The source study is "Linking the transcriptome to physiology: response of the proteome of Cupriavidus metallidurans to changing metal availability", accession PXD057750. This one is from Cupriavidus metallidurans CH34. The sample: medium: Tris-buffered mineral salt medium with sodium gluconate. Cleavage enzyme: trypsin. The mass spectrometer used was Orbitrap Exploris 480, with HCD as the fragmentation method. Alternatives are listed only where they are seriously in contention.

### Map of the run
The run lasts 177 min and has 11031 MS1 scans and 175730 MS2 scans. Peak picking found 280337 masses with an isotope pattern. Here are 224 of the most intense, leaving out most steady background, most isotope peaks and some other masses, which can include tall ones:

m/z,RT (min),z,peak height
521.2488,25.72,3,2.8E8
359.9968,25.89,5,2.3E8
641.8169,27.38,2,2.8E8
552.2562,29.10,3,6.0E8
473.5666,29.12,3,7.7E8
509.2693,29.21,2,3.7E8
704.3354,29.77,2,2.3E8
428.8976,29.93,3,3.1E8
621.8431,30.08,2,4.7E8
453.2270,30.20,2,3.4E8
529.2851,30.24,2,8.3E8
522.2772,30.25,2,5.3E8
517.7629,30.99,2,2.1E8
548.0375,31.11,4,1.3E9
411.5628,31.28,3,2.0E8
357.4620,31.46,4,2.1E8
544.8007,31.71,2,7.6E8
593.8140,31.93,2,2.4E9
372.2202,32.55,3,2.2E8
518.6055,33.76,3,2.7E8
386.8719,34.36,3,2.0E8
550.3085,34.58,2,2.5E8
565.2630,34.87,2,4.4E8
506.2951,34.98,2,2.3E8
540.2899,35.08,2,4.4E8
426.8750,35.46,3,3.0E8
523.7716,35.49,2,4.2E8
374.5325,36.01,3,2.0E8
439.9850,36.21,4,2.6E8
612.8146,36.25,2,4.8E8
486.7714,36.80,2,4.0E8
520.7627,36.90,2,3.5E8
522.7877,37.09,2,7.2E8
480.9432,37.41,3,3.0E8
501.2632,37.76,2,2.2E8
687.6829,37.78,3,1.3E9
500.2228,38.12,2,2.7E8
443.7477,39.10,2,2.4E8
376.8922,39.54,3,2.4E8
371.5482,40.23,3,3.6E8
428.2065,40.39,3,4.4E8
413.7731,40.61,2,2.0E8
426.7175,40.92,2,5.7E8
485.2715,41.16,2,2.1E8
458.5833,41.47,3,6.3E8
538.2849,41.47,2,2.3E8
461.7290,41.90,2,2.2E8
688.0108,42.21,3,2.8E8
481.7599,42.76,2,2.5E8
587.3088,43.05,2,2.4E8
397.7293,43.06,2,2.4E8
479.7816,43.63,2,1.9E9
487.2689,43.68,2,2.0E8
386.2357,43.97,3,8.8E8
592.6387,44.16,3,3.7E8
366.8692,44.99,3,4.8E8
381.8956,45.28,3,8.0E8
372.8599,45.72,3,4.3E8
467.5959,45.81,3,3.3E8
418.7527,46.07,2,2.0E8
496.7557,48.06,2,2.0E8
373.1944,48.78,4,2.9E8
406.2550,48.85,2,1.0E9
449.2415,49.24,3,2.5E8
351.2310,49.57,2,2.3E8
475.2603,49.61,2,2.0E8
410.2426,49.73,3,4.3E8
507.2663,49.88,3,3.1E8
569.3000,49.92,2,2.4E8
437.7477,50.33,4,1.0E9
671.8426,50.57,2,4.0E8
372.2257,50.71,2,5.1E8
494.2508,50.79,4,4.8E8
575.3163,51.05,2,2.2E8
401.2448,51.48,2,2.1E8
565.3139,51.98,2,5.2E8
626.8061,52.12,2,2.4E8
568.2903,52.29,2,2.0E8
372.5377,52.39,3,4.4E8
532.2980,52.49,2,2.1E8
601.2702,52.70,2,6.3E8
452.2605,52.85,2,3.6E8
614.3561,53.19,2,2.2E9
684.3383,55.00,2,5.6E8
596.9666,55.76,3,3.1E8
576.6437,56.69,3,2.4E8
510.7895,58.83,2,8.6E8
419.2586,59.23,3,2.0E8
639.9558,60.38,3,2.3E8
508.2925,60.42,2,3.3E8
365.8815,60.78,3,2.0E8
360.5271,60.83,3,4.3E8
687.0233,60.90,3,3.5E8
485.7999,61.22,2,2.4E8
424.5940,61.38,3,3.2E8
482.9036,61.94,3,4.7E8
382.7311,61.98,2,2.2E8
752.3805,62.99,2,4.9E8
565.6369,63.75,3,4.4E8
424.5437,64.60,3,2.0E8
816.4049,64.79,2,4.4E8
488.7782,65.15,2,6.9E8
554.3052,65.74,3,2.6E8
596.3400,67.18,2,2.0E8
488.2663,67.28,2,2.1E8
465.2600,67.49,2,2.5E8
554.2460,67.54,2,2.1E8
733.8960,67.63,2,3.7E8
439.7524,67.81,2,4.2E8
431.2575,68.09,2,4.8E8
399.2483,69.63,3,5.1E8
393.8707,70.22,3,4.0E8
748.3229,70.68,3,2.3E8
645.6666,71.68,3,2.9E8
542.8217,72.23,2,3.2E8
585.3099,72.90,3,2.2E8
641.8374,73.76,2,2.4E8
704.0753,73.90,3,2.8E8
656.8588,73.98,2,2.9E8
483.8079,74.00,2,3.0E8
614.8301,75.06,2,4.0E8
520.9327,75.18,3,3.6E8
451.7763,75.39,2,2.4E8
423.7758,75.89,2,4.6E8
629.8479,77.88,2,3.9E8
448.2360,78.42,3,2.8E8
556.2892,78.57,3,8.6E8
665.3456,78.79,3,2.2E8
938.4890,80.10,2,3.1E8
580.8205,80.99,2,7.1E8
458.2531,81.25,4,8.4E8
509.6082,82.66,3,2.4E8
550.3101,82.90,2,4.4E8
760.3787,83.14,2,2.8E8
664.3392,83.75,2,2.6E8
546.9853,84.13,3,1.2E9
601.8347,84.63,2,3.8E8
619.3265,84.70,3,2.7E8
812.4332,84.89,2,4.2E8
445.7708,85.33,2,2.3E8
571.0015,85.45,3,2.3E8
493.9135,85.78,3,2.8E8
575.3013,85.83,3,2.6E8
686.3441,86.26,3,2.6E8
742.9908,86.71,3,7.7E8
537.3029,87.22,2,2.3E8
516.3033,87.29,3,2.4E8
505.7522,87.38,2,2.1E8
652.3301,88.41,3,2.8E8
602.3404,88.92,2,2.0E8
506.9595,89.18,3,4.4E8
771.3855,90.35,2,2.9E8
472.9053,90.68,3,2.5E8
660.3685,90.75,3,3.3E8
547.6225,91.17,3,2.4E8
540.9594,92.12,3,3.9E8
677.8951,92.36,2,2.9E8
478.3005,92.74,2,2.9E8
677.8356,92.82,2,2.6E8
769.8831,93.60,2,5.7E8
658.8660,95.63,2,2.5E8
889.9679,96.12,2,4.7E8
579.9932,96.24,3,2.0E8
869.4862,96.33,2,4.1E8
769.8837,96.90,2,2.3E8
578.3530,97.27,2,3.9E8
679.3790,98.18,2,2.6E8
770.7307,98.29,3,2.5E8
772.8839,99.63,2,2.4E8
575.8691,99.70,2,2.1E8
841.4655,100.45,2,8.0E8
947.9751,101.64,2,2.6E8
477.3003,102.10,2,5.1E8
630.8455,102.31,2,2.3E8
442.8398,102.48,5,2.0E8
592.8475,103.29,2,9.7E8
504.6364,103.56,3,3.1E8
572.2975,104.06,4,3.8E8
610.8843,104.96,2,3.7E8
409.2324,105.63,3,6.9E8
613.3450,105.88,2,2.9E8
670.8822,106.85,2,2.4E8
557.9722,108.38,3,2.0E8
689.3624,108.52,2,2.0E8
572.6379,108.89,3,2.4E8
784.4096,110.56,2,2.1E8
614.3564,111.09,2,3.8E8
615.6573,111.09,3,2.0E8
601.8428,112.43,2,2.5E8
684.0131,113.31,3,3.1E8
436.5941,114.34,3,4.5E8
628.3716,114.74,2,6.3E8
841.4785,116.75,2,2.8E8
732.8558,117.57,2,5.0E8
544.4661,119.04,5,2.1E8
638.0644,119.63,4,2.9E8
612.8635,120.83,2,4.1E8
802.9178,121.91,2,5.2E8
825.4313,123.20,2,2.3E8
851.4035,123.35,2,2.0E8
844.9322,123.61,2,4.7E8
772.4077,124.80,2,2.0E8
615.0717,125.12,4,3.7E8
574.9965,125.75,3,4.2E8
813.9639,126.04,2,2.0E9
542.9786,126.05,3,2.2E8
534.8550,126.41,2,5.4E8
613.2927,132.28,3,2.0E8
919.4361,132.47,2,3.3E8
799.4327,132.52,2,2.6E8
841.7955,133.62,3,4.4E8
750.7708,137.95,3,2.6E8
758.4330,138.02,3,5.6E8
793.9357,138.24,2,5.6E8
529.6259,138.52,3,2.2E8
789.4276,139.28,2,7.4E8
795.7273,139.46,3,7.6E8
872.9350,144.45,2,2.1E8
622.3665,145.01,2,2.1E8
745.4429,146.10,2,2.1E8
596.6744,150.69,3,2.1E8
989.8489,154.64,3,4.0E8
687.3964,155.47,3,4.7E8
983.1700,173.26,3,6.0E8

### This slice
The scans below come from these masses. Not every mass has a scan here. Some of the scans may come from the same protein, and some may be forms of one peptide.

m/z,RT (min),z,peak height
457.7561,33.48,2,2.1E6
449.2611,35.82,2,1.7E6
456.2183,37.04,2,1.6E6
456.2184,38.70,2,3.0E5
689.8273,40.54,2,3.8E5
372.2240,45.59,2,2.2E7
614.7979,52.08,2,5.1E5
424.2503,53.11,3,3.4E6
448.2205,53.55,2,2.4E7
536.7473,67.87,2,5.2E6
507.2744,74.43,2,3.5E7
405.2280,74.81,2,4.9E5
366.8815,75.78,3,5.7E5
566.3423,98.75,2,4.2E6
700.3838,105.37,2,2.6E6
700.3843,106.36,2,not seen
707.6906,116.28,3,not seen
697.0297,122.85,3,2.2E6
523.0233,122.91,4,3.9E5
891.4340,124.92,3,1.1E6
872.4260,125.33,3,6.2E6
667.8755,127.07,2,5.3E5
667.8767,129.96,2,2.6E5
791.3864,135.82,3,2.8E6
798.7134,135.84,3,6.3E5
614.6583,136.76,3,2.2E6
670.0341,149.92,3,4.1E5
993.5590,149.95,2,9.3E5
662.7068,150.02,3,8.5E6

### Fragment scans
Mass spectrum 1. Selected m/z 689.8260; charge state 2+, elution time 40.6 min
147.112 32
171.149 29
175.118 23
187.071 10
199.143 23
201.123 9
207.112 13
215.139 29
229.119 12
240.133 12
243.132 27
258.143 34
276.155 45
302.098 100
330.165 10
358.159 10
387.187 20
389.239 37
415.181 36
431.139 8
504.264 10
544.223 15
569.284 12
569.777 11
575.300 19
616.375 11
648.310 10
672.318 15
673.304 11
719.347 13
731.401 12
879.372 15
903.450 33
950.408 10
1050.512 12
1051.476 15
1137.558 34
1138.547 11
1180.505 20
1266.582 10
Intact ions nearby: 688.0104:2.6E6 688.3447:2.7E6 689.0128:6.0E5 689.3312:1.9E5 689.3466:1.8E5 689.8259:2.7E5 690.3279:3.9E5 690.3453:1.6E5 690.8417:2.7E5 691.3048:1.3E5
Interpreted peaks: a2 171.149 | y1 175.118 | b2 199.143 | y6 648.310 | y7 719.347 | y8 879.372 | y9 950.408 | y11 1180.505
Candidates:
1) VVETAC(cam)AEMAAAR (confidence 99%)
Source protein: Transcriptional regulator, GntR-family (Rmet_1141, Q1LP99)

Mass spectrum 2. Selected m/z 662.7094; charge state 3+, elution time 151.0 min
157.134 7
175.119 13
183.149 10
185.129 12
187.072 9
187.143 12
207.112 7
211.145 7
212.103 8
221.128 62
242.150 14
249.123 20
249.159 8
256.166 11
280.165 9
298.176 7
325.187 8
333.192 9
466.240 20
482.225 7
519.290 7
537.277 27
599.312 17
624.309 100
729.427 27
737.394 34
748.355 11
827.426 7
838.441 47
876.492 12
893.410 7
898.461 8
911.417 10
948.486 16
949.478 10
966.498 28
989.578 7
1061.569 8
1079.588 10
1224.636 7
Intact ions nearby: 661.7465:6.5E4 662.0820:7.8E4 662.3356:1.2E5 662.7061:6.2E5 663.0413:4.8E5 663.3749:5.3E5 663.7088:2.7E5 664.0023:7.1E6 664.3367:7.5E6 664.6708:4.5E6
Interpreted peaks: a2 157.134 | b2 185.129 | b3 256.166 | y2 333.192 | y4 519.290 | y6 729.427 | b9 827.426 | y7 876.492 | b10 898.461 | y8 989.578
Candidates:
1) IAAVAQGTDAVLFPLSVWK (confidence 99%)
Source protein: DUF934 domain-containing protein (Rmet_2815, Q1LJI8)

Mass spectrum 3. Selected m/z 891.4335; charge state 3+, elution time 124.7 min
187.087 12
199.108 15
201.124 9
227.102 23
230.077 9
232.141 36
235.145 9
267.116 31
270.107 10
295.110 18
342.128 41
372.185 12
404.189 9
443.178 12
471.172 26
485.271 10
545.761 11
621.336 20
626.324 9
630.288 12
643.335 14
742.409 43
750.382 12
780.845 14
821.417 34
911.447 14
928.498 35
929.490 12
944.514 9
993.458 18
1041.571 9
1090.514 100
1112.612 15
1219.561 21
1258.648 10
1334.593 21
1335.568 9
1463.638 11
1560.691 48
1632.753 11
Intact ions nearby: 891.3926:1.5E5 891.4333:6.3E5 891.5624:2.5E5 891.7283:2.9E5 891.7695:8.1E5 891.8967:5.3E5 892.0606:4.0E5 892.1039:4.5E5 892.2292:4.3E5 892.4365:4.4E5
Interpreted peaks: internal PE-CO 199.108 | internal PE 227.102 | internal PGD 270.107 | internal PED 342.128 | b3 372.185 | internal PEDE 471.172 | b4 485.271 | y10++ 545.761 | y5 621.336 | b6-NH3 626.324 | b6 643.335 | b7 742.409 | y6 750.382 | y14++ 780.845 | y7 821.417 | b8-NH3 911.447 | b8 928.498 | y9 993.458 | b9 1041.571 | y10 1090.514 | b10 1112.612 | y11 1219.561 | y12 1334.593 | y13 1463.638 | y14 1560.691
Candidates:
1) (cam)-DKAITGVWLAPEDEPGDAEALFDR (confidence 40%)
2) DK(cam)AITGVWLAPEDEPGDAEALFDR (confidence 30%)
Same sequence; the site is what is uncertain.
Source protein: DUF934 domain-containing protein (Rmet_2815, Q1LJI8), if the peptide is right

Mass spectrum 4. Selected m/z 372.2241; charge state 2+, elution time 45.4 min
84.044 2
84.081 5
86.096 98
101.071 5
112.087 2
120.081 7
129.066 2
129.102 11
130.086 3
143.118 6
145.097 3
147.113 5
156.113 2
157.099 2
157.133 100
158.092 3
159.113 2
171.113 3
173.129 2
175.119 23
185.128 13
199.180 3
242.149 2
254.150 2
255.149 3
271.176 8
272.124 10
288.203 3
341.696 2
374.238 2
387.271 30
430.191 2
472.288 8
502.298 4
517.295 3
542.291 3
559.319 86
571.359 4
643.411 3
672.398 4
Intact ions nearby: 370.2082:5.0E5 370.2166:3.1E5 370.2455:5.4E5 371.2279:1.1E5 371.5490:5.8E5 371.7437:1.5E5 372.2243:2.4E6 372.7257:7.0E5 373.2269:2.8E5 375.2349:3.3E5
Interpreted peaks: imm L/I 86.096 | imm R-NH3 112.087 | internal IG-CO 143.118 | a2 157.133 | y1-NH3 158.092 | internal IG 171.113 | y1 175.119 | b2 185.128 | b3 242.149 | y2-NH3 271.176 | internal GDV 272.124 | y2 288.203 | y3 387.271 | y4 502.298 | y5-NH3 542.291 | y5 559.319 | y6 672.398
Candidates:
1) AIGDVLR (confidence 95%)
Source protein: DUF934 domain-containing protein (Rmet_2815, Q1LJI8)

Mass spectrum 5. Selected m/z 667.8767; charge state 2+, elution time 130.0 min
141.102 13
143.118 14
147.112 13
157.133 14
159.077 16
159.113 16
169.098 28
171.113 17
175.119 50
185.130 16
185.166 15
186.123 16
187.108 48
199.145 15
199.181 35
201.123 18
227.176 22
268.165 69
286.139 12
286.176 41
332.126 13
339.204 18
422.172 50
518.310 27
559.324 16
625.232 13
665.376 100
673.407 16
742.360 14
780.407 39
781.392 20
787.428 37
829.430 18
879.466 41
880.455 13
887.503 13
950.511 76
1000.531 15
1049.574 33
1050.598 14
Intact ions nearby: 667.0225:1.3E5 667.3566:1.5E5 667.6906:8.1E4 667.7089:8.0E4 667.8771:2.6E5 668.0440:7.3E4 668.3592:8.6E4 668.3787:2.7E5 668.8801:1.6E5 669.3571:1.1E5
Interpreted peaks: internal VA-CO 143.118 | a2 159.113 | b2-H2O 169.098 | internal VA 171.113 | y1 175.119 | b2 187.108 | internal VV 199.145 | b3-H2O 268.165 | internal AVD 286.139 | b3 286.176 | y4 518.310 | y5 665.376 | y6 780.407 | y7 879.466 | y8 950.511 | y9 1049.574
Candidates:
1) VSVVAVDFPVFR (confidence 99%)
Source protein: DUF934 domain-containing protein (Rmet_2815, Q1LJI8)

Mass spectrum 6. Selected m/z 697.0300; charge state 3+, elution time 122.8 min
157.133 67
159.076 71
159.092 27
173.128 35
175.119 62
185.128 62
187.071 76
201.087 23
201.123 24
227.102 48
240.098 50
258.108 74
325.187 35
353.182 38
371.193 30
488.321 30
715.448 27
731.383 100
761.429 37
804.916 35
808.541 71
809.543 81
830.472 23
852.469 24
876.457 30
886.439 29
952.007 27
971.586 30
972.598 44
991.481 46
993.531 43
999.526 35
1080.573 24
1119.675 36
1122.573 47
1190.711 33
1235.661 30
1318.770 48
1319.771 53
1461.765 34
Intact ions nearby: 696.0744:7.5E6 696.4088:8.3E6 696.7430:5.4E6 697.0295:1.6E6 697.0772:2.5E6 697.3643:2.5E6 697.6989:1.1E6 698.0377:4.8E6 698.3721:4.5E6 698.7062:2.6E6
Interpreted peaks: a2 159.076 | imm W 159.092 | y1 175.119 | b2 187.071 | b3-H2O 240.098 | b3 258.108 | y4 488.321 | y6 761.429 | y7 876.457 | b8 886.439 | y16++ 952.007 | y8 991.481 | b9 999.526 | b10-H2O 1080.573
Candidates:
1) DAAEFRPVIVDDSWTVLR (confidence 99%)
Source protein: DUF934 domain-containing protein (Rmet_2815, Q1LJI8)

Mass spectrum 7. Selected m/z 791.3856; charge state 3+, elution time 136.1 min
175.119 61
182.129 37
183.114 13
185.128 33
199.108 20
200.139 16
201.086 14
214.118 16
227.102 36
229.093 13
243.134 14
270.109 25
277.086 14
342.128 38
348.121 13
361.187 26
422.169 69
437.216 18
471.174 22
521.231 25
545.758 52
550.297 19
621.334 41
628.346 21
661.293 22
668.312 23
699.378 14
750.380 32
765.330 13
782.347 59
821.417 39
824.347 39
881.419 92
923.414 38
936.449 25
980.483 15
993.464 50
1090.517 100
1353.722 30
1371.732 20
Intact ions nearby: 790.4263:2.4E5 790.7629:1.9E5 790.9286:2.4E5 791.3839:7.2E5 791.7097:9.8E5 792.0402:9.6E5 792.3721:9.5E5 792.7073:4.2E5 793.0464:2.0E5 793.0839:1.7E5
Interpreted peaks: y1 175.119 | b2 185.128 | internal PGD 270.109 | internal PED 342.128 | y3 437.216 | internal PEDE 471.174 | y10++ 545.758 | y4 550.297 | y5 621.334 | b6 628.346 | y6 750.380 | y7 821.417 | y8 936.449 | y9 993.464 | y10 1090.517
Candidates:
1) AITGVWLAPEDEPGDAEALFDR (confidence 99%)
Source protein: DUF934 domain-containing protein (Rmet_2815, Q1LJI8)
Further peaks fit a co-eluting peptide: LAEM(ox)EAYVLENNVVNFVC(cam)DK, 3+, precursor 791.71. Ions: y3 422.169 | y5 668.312 | y6 782.347 | b7 824.347 | y7 881.419 | b8 923.414 | y8 980.483

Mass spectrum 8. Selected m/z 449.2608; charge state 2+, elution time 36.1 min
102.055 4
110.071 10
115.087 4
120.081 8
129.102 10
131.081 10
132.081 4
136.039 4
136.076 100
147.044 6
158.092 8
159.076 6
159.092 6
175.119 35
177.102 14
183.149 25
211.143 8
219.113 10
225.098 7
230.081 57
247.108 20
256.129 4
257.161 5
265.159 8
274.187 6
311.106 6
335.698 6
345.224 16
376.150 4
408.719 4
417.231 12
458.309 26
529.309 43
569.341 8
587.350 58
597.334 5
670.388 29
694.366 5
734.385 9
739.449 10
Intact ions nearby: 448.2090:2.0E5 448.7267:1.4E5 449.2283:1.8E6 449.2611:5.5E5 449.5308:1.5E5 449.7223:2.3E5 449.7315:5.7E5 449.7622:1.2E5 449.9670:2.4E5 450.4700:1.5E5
Interpreted peaks: a2 131.081 | y1-NH3 158.092 | b2 159.076 | y1 175.119 | b3 256.129 | y2-NH3 257.161 | y5++ 265.159 | y2 274.187 | y5 529.309 | y7 739.449
Candidates:
1) SAPIPASVR (confidence 98%)
Source protein: 4-hydroxybenzoyl-CoA thioesterase (Rmet_1841, Q1LMA6)

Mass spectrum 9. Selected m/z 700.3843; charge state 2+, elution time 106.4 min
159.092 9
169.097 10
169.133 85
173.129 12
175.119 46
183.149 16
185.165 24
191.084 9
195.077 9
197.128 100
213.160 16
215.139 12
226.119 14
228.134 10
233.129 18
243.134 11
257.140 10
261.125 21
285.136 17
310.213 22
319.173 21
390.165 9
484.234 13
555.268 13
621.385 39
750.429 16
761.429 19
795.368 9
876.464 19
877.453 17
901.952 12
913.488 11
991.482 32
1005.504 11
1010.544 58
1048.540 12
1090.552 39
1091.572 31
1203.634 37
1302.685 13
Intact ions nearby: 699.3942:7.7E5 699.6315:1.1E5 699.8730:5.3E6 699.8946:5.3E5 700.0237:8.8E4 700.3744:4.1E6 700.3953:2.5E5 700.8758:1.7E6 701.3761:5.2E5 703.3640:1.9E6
Relative to scan 6, this peptide measures about 689.31 Da lighter. Shared peaks include that scan's y1, y6, y7 and y8. Shifted by that mass: scan 6's b8 to 197.128 (b2 here), b9 to 310.213 (b3 here).
Interpreted peaks: imm W 159.092 | a2 169.133 | y1 175.119 | internal VI-CO 185.165 | b2 197.128 | internal VI 213.160 | b3 310.213 | y6 761.429 | y7 876.464 | y8 991.482 | y9 1090.552 | y10 1203.634
Candidates:
1) PVIVDDSWTVLR (confidence 99%)
Source protein: DUF934 domain-containing protein (Rmet_2815, Q1LJI8)

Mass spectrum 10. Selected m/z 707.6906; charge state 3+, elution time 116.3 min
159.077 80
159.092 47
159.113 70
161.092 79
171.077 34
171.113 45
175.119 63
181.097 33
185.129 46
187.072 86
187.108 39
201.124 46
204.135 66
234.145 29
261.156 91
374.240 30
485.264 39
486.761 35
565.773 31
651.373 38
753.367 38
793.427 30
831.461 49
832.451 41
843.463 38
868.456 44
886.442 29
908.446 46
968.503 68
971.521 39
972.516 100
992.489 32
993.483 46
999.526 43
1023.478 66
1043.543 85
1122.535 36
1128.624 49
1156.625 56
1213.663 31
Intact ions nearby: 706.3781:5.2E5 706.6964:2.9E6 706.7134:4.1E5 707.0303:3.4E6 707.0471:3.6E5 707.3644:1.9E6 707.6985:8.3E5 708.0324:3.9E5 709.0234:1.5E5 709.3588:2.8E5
Interpreted peaks: a2 159.077 | imm W 159.092 | y1 175.119 | b2 187.072 | y6 793.427 | b8 886.442 | y7 908.446 | b9 999.526 | y8 1023.478 | y9 1122.535
Candidates:
1) DAAEFRPVIVDDSW(diox)TVLR (confidence 35%)
Source protein: DUF934 domain-containing protein (Rmet_2815, Q1LJI8), if the peptide is right

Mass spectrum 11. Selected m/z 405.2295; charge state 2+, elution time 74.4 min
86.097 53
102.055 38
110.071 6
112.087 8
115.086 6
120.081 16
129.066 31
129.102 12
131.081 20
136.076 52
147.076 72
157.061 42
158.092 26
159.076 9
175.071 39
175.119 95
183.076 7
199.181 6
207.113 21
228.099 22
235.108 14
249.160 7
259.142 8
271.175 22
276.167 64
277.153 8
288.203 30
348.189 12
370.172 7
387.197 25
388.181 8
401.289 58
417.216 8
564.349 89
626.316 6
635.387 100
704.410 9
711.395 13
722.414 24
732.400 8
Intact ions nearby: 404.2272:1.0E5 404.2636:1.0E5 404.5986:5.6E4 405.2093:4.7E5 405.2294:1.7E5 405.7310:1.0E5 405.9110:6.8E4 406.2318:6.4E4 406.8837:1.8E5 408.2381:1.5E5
Interpreted peaks: imm L/I 86.097 | imm R-NH3 112.087 | internal SA-CO 131.081 | imm Y 136.076 | a2 147.076 | b2-H2O 157.061 | y1-NH3 158.092 | internal SA 159.076 | b2 175.071 | y1 175.119 | internal AY-CO 207.113 | b3-H2O 228.099 | internal AY 235.108 | internal YL-CO 249.160 | y2-NH3 271.175 | internal YL 277.153 | y2 288.203 | internal AYL 348.189 | y3 401.289 | y4 564.349 | y5 635.387 | y6-H2O 704.410 | y6 722.414
Candidates:
1) SSAYLLR (confidence 99%)
Source protein: DUF934 domain-containing protein (Rmet_2815, Q1LJI8)

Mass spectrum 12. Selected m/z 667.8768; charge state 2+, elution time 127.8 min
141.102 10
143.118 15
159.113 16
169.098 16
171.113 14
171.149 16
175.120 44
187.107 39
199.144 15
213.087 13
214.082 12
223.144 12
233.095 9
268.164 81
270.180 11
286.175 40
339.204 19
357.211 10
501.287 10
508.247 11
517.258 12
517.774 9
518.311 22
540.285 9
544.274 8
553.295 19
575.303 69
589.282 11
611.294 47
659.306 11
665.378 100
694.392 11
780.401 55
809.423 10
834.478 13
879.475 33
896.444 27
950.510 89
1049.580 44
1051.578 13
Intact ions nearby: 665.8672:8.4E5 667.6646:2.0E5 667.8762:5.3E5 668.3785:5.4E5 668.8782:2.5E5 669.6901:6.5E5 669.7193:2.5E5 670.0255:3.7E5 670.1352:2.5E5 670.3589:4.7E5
The same precursor as scan 5, but 2 min earlier. The peaks in common include that scan's b3, y1, y4, y5, y6, y7, y8 and y9.
Interpreted peaks: internal VA-CO 143.118 | a2 159.113 | b2-H2O 169.098 | internal VA 171.113 | internal VV-CO 171.149 | y1 175.120 | b2 187.107 | internal VV 199.144 | b3-H2O 268.164 | internal VVA 270.180 | b3 286.175 | internal SVVA 357.211 | y4-NH3 501.287 | y4 518.311 | y5 665.378 | y6 780.401 | y7 879.475 | y8 950.510 | y9 1049.580
Candidates:
1) VSVVAVDFPVFR (confidence 99%)
Source protein: DUF934 domain-containing protein (Rmet_2815, Q1LJI8)

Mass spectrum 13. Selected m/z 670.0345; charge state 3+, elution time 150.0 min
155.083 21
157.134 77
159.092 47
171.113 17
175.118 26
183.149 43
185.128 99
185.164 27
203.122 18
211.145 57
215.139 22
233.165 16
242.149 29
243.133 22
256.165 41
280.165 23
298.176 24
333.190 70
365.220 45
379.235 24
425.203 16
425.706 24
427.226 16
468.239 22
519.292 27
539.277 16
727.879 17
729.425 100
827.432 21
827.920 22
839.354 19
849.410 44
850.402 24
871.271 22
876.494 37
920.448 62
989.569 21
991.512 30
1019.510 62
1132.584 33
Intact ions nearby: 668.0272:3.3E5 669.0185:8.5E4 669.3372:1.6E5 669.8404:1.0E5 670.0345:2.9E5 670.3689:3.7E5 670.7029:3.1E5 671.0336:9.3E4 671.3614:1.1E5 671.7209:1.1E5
Relative to scan 2, the neutral mass is about 21.98 Da heavier. The peaks in common include scan 2's b2, b3, y2, y4, y6, y7 and y8. Shifted by that mass: scan 2's b9 to 849.410, b10 to 920.448.
Interpreted peaks: a2 157.134 | imm W 159.092 | internal AV 171.113 | internal PL-CO 183.149 | b2 185.128 | internal PL 211.145 | internal AAV 242.149 | b3 256.165 | internal PLS-H2O 280.165 | internal PLS 298.176 | y2 333.190 | y6++ 365.220 | y4 519.292 | y13++ 727.879 | y6 729.425 | y15++ 827.432 | b9 849.410 | y7 876.494 | b10 920.448 | y8 989.569 | a11 991.512 | b11 1019.510 | b12 1132.584
Candidates:
1) IAAVAQGTDAVLFPLSVWK and a sodium ion in place of a proton (+21.982 Da), position not fixed by the fragments (confidence 90%)
Source protein: DUF934 domain-containing protein (Rmet_2815, Q1LJI8)

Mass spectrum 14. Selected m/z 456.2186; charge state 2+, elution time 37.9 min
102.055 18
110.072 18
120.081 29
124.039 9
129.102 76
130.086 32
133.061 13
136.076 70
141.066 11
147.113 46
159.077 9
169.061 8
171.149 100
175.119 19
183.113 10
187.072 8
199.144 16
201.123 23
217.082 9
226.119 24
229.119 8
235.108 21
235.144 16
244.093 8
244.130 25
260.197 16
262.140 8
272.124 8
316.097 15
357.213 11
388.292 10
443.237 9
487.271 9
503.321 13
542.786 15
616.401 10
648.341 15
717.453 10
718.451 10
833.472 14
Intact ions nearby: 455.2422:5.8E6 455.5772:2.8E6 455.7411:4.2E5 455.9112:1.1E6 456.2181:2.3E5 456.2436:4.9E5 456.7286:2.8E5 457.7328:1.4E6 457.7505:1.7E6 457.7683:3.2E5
Interpreted peaks: imm F 120.081 | y1-H2O 129.102 | y1-NH3 130.086 | y1 147.113 | b2 244.093
Candidates:
1) DQLNFM(ox)K (confidence 90%)
Source protein: DUF934 domain-containing protein (Rmet_2815, Q1LJI8)
Further peaks fit a co-eluting peptide: VVEGM(ox)DTIDKIK, 3+, precursor 455.24. Ions: b2 199.144 | y2 260.197 | y3 388.292 | y4 503.321 | y5 616.401 | y6 717.453

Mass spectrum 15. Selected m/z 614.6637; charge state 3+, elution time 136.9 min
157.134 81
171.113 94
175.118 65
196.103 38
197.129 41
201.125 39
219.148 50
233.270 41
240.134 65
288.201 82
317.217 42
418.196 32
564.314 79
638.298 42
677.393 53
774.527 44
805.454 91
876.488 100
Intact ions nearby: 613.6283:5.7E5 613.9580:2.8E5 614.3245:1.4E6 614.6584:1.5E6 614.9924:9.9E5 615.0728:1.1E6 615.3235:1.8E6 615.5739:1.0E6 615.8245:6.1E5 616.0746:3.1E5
Interpreted peaks: b2 171.113 | y1 175.118 | b3-H2O 240.134 | y2 288.201 | y4 564.314 | y5 677.393 | y6 805.454 | y7 876.488
Candidates:
1) VASAPDGGPTLAQLFELR (confidence 90%)
Source protein: Transcriptional regulator, GntR-family (Rmet_1141, Q1LP99)

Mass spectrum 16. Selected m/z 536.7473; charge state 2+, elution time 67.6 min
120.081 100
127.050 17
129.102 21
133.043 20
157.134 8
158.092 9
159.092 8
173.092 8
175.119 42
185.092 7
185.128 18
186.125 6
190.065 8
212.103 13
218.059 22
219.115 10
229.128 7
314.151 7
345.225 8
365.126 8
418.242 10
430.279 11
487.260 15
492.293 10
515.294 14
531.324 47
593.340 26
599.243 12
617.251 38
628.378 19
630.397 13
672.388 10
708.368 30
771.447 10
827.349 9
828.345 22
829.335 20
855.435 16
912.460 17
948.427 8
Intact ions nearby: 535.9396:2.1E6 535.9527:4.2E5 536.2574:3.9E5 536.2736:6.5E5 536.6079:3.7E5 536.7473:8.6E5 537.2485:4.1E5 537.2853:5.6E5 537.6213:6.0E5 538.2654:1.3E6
Interpreted peaks: imm F 120.081 | a1 133.043 | y1-NH3 158.092 | y1 175.119 | a2 190.065 | b2 218.059 | y3 345.225 | b3 365.126 | y4 492.293 | y5 593.340 | y6 708.368 | y7 855.435 | y8 912.460
Candidates:
1) C(cam)GFDTFAVR (confidence 99%)
Source protein: DUF934 domain-containing protein (Rmet_2815, Q1LJI8)

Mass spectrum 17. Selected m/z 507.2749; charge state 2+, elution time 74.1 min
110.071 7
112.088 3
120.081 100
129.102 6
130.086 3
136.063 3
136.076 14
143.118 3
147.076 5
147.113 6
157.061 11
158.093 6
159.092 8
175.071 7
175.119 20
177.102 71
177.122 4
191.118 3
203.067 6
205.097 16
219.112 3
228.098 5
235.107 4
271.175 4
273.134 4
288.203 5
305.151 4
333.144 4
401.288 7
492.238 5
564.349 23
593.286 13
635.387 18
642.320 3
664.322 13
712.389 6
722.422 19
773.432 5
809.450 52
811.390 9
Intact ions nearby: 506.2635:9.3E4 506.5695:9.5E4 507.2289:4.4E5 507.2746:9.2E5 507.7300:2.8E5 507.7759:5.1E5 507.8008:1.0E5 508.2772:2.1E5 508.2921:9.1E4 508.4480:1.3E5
Relative to scan 11, the neutral mass is about 204.09 Da heavier. Shared peaks include that scan's y1, y2, y3, y4, y5 and y6.
Interpreted peaks: imm R-NH3 112.088 | imm F 120.081 | imm Y 136.076 | internal SS-CO 147.076 | internal SS-H2O 157.061 | y1-NH3 158.093 | internal SS 175.071 | y1 175.119 | a2 177.102 | b2 205.097 | internal FS 235.107 | y2-NH3 271.175 | y2 288.203 | y3 401.288 | y4 564.349 | y5 635.387 | y6 722.422 | y7 809.450
Candidates:
1) GFSSAYLLR (confidence 99%)
Source protein: DUF934 domain-containing protein (Rmet_2815, Q1LJI8)
Further peaks fit a co-eluting peptide: SDFATWMR, 2+, precursor 507.23. Ions: b2 203.067 | y3 492.238 | y4 593.286 | y5 664.322 | y6 811.390

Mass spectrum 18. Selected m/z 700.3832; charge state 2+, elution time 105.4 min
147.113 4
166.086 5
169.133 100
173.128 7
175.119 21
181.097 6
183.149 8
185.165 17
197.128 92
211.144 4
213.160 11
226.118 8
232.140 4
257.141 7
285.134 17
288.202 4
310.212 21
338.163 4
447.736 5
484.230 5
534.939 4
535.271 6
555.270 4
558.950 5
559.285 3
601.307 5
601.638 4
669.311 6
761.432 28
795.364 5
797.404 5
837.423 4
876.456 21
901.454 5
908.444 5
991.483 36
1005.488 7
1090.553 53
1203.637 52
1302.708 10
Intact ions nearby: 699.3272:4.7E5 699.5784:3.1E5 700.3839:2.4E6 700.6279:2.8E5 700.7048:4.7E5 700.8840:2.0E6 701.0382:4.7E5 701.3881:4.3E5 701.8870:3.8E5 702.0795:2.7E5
The same precursor as scan 9. Recurring here: that scan's b2, b3, y1, y6, y7, y8, y9 and y10.
Interpreted peaks: a2 169.133 | y1 175.119 | internal VI-CO 185.165 | b2 197.128 | internal VI 213.160 | y2 288.202 | b3 310.212 | y6 761.432 | y7 876.456 | y8 991.483 | y9 1090.553 | y10 1203.637 | y11 1302.708
Candidates:
1) PVIVDDSWTVLR (confidence 99%)
Source protein: DUF934 domain-containing protein (Rmet_2815, Q1LJI8)

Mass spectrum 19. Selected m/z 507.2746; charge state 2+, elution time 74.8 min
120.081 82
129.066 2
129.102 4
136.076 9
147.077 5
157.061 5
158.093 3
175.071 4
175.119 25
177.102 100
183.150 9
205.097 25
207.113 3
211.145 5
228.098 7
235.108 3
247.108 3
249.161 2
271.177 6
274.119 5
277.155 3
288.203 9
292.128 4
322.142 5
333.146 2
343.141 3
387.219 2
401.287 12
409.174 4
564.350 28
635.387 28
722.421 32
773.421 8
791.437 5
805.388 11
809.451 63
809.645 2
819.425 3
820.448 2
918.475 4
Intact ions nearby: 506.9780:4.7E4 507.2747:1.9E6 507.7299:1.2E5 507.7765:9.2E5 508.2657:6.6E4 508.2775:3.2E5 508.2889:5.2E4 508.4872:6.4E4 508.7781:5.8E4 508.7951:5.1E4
Same precursor as scan 17. The peaks in common include that scan's b2, y1, y2, y3, y4, y5, y6 and y7.
Interpreted peaks: imm F 120.081 | imm Y 136.076 | internal SS-CO 147.077 | internal SS-H2O 157.061 | y1-NH3 158.093 | internal SS 175.071 | y1 175.119 | a2 177.102 | b2 205.097 | internal FS-CO 207.113 | internal FS 235.108 | internal YL-CO 249.161 | y2-NH3 271.177 | b3-H2O 274.119 | internal YL 277.155 | y2 288.203 | b3 292.128 | internal FSS 322.142 | y3 401.287 | internal SSAY 409.174 | y4 564.350 | y5 635.387 | y6 722.421 | y7-H2O 791.437 | y7 809.451
Candidates:
1) GFSSAYLLR (confidence 99%)
Source protein: DUF934 domain-containing protein (Rmet_2815, Q1LJI8)

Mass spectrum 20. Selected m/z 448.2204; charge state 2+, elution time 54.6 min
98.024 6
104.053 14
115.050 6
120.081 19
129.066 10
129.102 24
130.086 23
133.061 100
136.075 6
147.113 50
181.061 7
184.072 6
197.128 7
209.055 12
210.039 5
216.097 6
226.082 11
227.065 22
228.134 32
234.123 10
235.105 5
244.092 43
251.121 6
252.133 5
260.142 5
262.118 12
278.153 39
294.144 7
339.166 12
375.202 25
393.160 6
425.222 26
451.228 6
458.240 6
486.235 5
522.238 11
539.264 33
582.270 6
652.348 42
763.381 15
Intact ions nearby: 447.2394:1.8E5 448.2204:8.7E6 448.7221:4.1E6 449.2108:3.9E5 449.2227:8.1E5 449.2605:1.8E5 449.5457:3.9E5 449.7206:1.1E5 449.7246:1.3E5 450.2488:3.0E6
Interpreted peaks: imm M 104.053 | imm F 120.081 | y1-H2O 129.102 | y1-NH3 130.086 | y1 147.113 | a2 216.097 | b2-H2O 226.082 | b2-NH3 227.065 | internal LN 228.134 | internal NF-CO 234.123 | b2 244.092 | y2-H2O 260.142 | internal NF 262.118 | y2 278.153 | b3-H2O 339.166 | internal LNF 375.202 | internal NFM 393.160 | y3 425.222 | y4-NH3 522.238 | y4 539.264 | y5 652.348 | y6-NH3 763.381
Candidates:
1) DQLNFMK (confidence 99%)
Source protein: DUF934 domain-containing protein (Rmet_2815, Q1LJI8)

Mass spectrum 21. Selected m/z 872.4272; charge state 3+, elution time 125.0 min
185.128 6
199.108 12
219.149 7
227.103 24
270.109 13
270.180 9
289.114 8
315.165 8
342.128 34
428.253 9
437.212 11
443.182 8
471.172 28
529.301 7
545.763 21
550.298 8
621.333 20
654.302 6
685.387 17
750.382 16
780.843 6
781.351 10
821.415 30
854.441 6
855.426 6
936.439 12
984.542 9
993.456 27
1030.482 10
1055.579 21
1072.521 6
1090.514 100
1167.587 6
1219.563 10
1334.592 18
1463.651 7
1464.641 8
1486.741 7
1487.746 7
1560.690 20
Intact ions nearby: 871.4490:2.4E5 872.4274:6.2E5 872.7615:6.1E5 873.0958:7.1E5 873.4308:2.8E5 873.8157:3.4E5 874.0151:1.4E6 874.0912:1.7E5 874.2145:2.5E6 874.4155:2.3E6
Compared with scan 7, the neutral mass is about 243.12 Da heavier. The peaks in common include scan 7's y4, y5, y6, y7, y8, y9, y10 and y10++. Shifted by that mass: scan 7's b2 to 428.253 (b4 here).
Interpreted peaks: internal AI 185.128 | b2-NH3 227.103 | internal PGD 270.109 | b3 315.165 | internal PED 342.128 | b4 428.253 | y3 437.212 | internal PEDE 471.172 | b5 529.301 | y10++ 545.763 | y4 550.298 | y5 621.333 | b7 685.387 | y6 750.382 | y14++ 780.843 | y14++ 13C 781.351 | y7 821.415 | b8-NH3 854.441 | y8 936.439 | b9 984.542 | y9 993.456 | b10 1055.579 | y10-H2O 1072.521 | y10 1090.514 | y11 1219.563 | y12 1334.592 | y13 1463.651 | y14 1560.690
Candidates:
1) DKAITGVWLAPEDEPGDAEALFDR (confidence 99%)
Source protein: DUF934 domain-containing protein (Rmet_2815, Q1LJI8)

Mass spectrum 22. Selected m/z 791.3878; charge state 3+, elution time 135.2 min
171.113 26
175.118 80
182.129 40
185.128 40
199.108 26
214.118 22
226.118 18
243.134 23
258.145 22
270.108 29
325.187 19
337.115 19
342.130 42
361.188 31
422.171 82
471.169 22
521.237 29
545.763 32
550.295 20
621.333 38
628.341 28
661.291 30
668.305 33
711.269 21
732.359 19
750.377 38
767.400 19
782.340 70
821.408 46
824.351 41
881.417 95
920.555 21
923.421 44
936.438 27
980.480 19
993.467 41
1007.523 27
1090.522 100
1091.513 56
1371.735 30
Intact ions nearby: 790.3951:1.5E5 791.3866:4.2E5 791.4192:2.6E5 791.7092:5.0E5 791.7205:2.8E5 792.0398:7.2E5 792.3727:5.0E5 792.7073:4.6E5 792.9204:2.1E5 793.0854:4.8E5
Same precursor as scan 7. The peaks in common include that scan's y4, y5, y6, y7, y8, y9, y10 and y10++.
Interpreted peaks: y1 175.118 | b2 185.128 | internal TGV 258.145 | internal PGD 270.108 | b4-H2O 325.187 | internal PED 342.130 | internal PEDE 471.169 | y10++ 545.763 | y4 550.295 | y5 621.333 | b6 628.341 | y6-H2O 732.359 | y6 750.377 | y7 821.408 | y8 936.438 | y9 993.467 | y10 1090.522
Candidates:
1) AITGVWLAPEDEPGDAEALFDR (confidence 90%)
Source protein: DUF934 domain-containing protein (Rmet_2815, Q1LJI8)
Further peaks fit a co-eluting peptide: LAEM(ox)EAYVLENNVVNFVC(cam)DK, 3+, precursor 791.71. Ions: y3 422.171 | y4 521.237 | y5 668.305 | b7 824.351 | y7 881.417 | b8 923.421 | y8 980.480

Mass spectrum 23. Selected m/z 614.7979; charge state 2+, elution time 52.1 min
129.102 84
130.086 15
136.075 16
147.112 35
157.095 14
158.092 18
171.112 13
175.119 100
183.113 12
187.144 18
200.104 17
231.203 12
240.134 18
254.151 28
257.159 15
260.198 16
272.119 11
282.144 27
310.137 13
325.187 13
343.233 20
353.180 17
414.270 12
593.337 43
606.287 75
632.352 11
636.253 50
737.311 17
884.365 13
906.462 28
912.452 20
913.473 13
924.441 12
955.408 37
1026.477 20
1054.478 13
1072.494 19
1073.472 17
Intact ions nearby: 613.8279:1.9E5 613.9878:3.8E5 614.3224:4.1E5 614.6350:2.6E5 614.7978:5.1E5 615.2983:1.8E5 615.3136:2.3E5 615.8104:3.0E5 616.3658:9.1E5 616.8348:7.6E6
Relative to scan 16, this peptide measures about 156.10 Da heavier. The peaks in common include scan 16's y1, y5 and y8.
Interpreted peaks: y1-NH3 158.092 | internal AV 171.112 | y1 175.119 | y2-NH3 257.159 | y5 593.337 | prec-NH3++ 606.287 | b5 636.253 | b6 737.311 | b7 884.365 | y8 912.452 | b8 955.408 | a9 1026.477 | b9 1054.478 | y9 1072.494
Candidates:
1) RC(cam)GFDTFAVR (confidence 99%)
Source protein: DUF934 domain-containing protein (Rmet_2815, Q1LJI8)

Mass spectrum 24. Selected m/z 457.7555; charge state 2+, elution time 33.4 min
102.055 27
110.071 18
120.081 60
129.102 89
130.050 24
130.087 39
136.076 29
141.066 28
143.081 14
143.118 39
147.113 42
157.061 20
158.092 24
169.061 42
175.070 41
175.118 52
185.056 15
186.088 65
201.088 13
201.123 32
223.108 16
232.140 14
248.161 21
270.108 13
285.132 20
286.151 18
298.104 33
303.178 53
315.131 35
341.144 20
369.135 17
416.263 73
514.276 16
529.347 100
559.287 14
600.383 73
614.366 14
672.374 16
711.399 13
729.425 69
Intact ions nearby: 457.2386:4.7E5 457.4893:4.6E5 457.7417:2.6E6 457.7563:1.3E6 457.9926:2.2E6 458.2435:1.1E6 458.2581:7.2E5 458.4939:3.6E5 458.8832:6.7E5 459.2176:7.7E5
Interpreted peaks: imm E 102.055 | a2 158.092 | b2-NH3 169.061 | y1 175.118 | b2 186.088 | internal EA 201.088 | y2 232.140 | y3-NH3 286.151 | b3-NH3 298.104 | y3 303.178 | b3 315.131 | b4-NH3 369.135 | y4 416.263 | y5 529.347 | y6 600.383 | y7 729.425
Candidates:
1) ANEALLAGR (confidence 99%)
Source protein: DUF934 domain-containing protein (Rmet_2815, Q1LJI8)

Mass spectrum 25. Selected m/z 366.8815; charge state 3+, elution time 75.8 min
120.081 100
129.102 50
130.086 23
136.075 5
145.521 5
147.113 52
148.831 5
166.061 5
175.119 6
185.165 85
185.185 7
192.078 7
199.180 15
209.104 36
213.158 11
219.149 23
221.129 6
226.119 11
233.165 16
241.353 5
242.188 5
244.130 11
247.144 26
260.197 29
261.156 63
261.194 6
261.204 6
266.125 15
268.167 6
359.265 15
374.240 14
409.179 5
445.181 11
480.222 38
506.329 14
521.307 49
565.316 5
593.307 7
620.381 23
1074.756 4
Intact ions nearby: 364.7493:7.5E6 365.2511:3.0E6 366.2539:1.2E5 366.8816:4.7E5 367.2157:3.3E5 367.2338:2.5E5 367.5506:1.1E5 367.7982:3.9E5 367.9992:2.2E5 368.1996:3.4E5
Interpreted peaks: imm F 120.081 | y1-H2O 129.102 | y1-NH3 130.086 | y1 147.113 | b2 209.104 | y2-H2O 242.188 | y2 260.197 | b3 266.125 | y3 359.265 | b5 480.222 | y4 506.329 | b6 593.307
Candidates:
1) AHGVDIFVIK (confidence 99%)
Source protein: 4-hydroxybenzoyl-CoA thioesterase (Rmet_1841, Q1LMA6)

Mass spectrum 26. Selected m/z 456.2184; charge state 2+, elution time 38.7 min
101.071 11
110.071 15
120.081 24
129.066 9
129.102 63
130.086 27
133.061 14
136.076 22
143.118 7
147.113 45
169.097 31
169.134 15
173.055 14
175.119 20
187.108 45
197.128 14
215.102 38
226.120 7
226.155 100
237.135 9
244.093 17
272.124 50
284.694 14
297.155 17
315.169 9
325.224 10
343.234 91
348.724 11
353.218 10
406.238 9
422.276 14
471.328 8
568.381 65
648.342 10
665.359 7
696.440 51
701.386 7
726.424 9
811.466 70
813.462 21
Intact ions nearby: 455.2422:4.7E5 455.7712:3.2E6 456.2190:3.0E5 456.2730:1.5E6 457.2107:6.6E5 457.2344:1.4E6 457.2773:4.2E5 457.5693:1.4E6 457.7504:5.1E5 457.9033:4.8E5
Interpreted peaks: imm Q 101.071 | imm F 120.081 | y1-H2O 129.102 | y1-NH3 130.086 | y1 147.113 | b2 244.093
Candidates:
1) DQLNFM(ox)K (confidence 90%)
Source protein: DUF934 domain-containing protein (Rmet_2815, Q1LJI8)

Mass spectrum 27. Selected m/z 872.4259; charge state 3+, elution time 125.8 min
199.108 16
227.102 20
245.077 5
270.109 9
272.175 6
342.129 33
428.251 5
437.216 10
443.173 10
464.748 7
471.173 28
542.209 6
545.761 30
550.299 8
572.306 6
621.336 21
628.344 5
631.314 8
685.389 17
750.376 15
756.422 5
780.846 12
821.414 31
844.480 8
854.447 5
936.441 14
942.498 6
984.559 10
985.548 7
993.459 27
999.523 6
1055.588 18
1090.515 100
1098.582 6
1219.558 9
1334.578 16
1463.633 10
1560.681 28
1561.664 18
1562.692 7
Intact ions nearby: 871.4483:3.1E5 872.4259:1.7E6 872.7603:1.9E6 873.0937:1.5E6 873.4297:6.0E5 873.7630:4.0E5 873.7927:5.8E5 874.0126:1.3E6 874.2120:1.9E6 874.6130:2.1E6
The same precursor as scan 21. The peaks in common include scan 21's y9, y10, y10++, y11, y12, y13, y14 and y14++.
Interpreted peaks: b2-NH3 227.102 | internal ED 245.077 | internal PGD 270.109 | internal PED 342.129 | b4 428.251 | y3 437.216 | internal PEDE 471.173 | y10++ 545.761 | y4 550.299 | y5 621.336 | b7 685.389 | y6 750.376 | y14++ 780.846 | y7 821.414 | b8-NH3 854.447 | y8 936.441 | b9 984.559 | y9 993.459 | b10 1055.588 | y10 1090.515 | y11 1219.558 | y12 1334.578 | y13 1463.633 | y14 1560.681
Candidates:
1) DKAITGVWLAPEDEPGDAEALFDR (confidence 99%)
Source protein: DUF934 domain-containing protein (Rmet_2815, Q1LJI8)

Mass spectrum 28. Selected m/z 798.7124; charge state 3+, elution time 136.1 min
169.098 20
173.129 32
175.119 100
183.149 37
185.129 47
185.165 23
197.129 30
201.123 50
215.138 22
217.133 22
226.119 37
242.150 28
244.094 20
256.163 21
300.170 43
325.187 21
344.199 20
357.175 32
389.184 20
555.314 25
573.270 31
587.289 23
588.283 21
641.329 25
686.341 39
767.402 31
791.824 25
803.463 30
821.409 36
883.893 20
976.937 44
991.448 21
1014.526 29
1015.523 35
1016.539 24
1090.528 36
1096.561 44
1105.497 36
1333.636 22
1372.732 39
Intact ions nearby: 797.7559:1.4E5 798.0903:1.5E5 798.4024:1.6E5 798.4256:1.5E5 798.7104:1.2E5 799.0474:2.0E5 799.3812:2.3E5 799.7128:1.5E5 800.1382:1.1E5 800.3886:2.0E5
Interpreted peaks: y1 175.119 | b2 185.129 | internal GDA 244.094 | b4-H2O 325.187 | y14++ 791.824 | y7 821.409 | y16++ 883.893 | y17++ 976.937 | y10 1090.528 | y20++ 1105.497
Candidates:
1) AITGVWLAPEDEPGDAEALFDR with a sodium ion in place of a proton (+21.982 Da); the site is not settled (confidence 40%)
Source protein: DUF934 domain-containing protein (Rmet_2815, Q1LJI8), if the peptide is right

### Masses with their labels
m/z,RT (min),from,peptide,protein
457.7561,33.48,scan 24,ANEALLAGR,DUF934 domain-containing protein (Q1LJI8)
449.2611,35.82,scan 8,SAPIPASVR,4-hydroxybenzoyl-CoA thioesterase (Q1LMA6)
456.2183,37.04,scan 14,DQLNFM(ox)K,DUF934 domain-containing protein (Q1LJI8)
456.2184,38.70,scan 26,DQLNFM(ox)K,DUF934 domain-containing protein (Q1LJI8)
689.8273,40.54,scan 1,VVETAC(cam)AEMAAAR,"Transcriptional regulator, GntR-family (Q1LP99)"
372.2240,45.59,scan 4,AIGDVLR,DUF934 domain-containing protein (Q1LJI8)
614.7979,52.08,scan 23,RC(cam)GFDTFAVR,DUF934 domain-containing protein (Q1LJI8)
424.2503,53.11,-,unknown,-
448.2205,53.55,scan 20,DQLNFMK,DUF934 domain-containing protein (Q1LJI8)
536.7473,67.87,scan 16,C(cam)GFDTFAVR,DUF934 domain-containing protein (Q1LJI8)
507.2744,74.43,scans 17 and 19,GFSSAYLLR,DUF934 domain-containing protein (Q1LJI8)
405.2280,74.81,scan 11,SSAYLLR,DUF934 domain-containing protein (Q1LJI8)
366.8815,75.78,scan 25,AHGVDIFVIK,4-hydroxybenzoyl-CoA thioesterase (Q1LMA6)
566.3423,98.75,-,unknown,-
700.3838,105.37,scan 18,PVIVDDSWTVLR,DUF934 domain-containing protein (Q1LJI8)
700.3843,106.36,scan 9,PVIVDDSWTVLR,DUF934 domain-containing protein (Q1LJI8)
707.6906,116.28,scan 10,DAAEFRPVIVDDSW(diox)TVLR (only a guess),"DUF934 domain-containing protein (Q1LJI8), if the peptide is right"
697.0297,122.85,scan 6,DAAEFRPVIVDDSWTVLR,DUF934 domain-containing protein (Q1LJI8)
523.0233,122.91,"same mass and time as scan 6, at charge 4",DAAEFRPVIVDDSWTVLR,DUF934 domain-containing protein (Q1LJI8)
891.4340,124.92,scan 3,(cam)-DKAITGVWLAPEDEPGDAEALFDR (only a guess),"DUF934 domain-containing protein (Q1LJI8), if the peptide is right"
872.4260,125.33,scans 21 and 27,DKAITGVWLAPEDEPGDAEALFDR,DUF934 domain-containing protein (Q1LJI8)
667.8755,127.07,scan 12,VSVVAVDFPVFR,DUF934 domain-containing protein (Q1LJI8)
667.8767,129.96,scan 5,VSVVAVDFPVFR,DUF934 domain-containing protein (Q1LJI8)
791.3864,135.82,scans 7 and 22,AITGVWLAPEDEPGDAEALFDR,DUF934 domain-containing protein (Q1LJI8)
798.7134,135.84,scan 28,"AITGVWLAPEDEPGDAEALFDR plus a sodium ion in place of a proton (+21.982 Da), site not determined (only a guess)","DUF934 domain-containing protein (Q1LJI8), if the peptide is right"
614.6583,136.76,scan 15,VASAPDGGPTLAQLFELR,"Transcriptional regulator, GntR-family (Q1LP99)"
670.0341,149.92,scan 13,IAAVAQGTDAVLFPLSVWK + a sodium ion in place of a proton (+21.982 Da) (site open),DUF934 domain-containing protein (Q1LJI8)
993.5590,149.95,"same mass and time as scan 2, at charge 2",IAAVAQGTDAVLFPLSVWK,DUF934 domain-containing protein (Q1LJI8)
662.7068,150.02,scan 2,IAAVAQGTDAVLFPLSVWK,DUF934 domain-containing protein (Q1LJI8)

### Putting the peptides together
- Scans 1 and 15: 2 peptides of Transcriptional regulator, GntR-family (Rmet_1141, Q1LP99). These scans cover residues 84-101 and 103-115 of its 233 residues.
- Scans 2, 4, 5, 6, 7, 9, 11, 12, 13, 14, 16, 17, 18, 19, 20, 21, 22, 23, 24, 26 and 27: 13 peptides of DUF934 domain-containing protein (Rmet_2815, Q1LJI8). These scans cover residues 10-27, 39-102, 106-114 and 125-148 of its 191 residues. Scans 3, 10 and 28 may belong here too.
- Scans 8 and 25: 2 peptides of 4-hydroxybenzoyl-CoA thioesterase (Rmet_1841, Q1LMA6). These scans cover residues 56-65 and 124-132 of its 145 residues.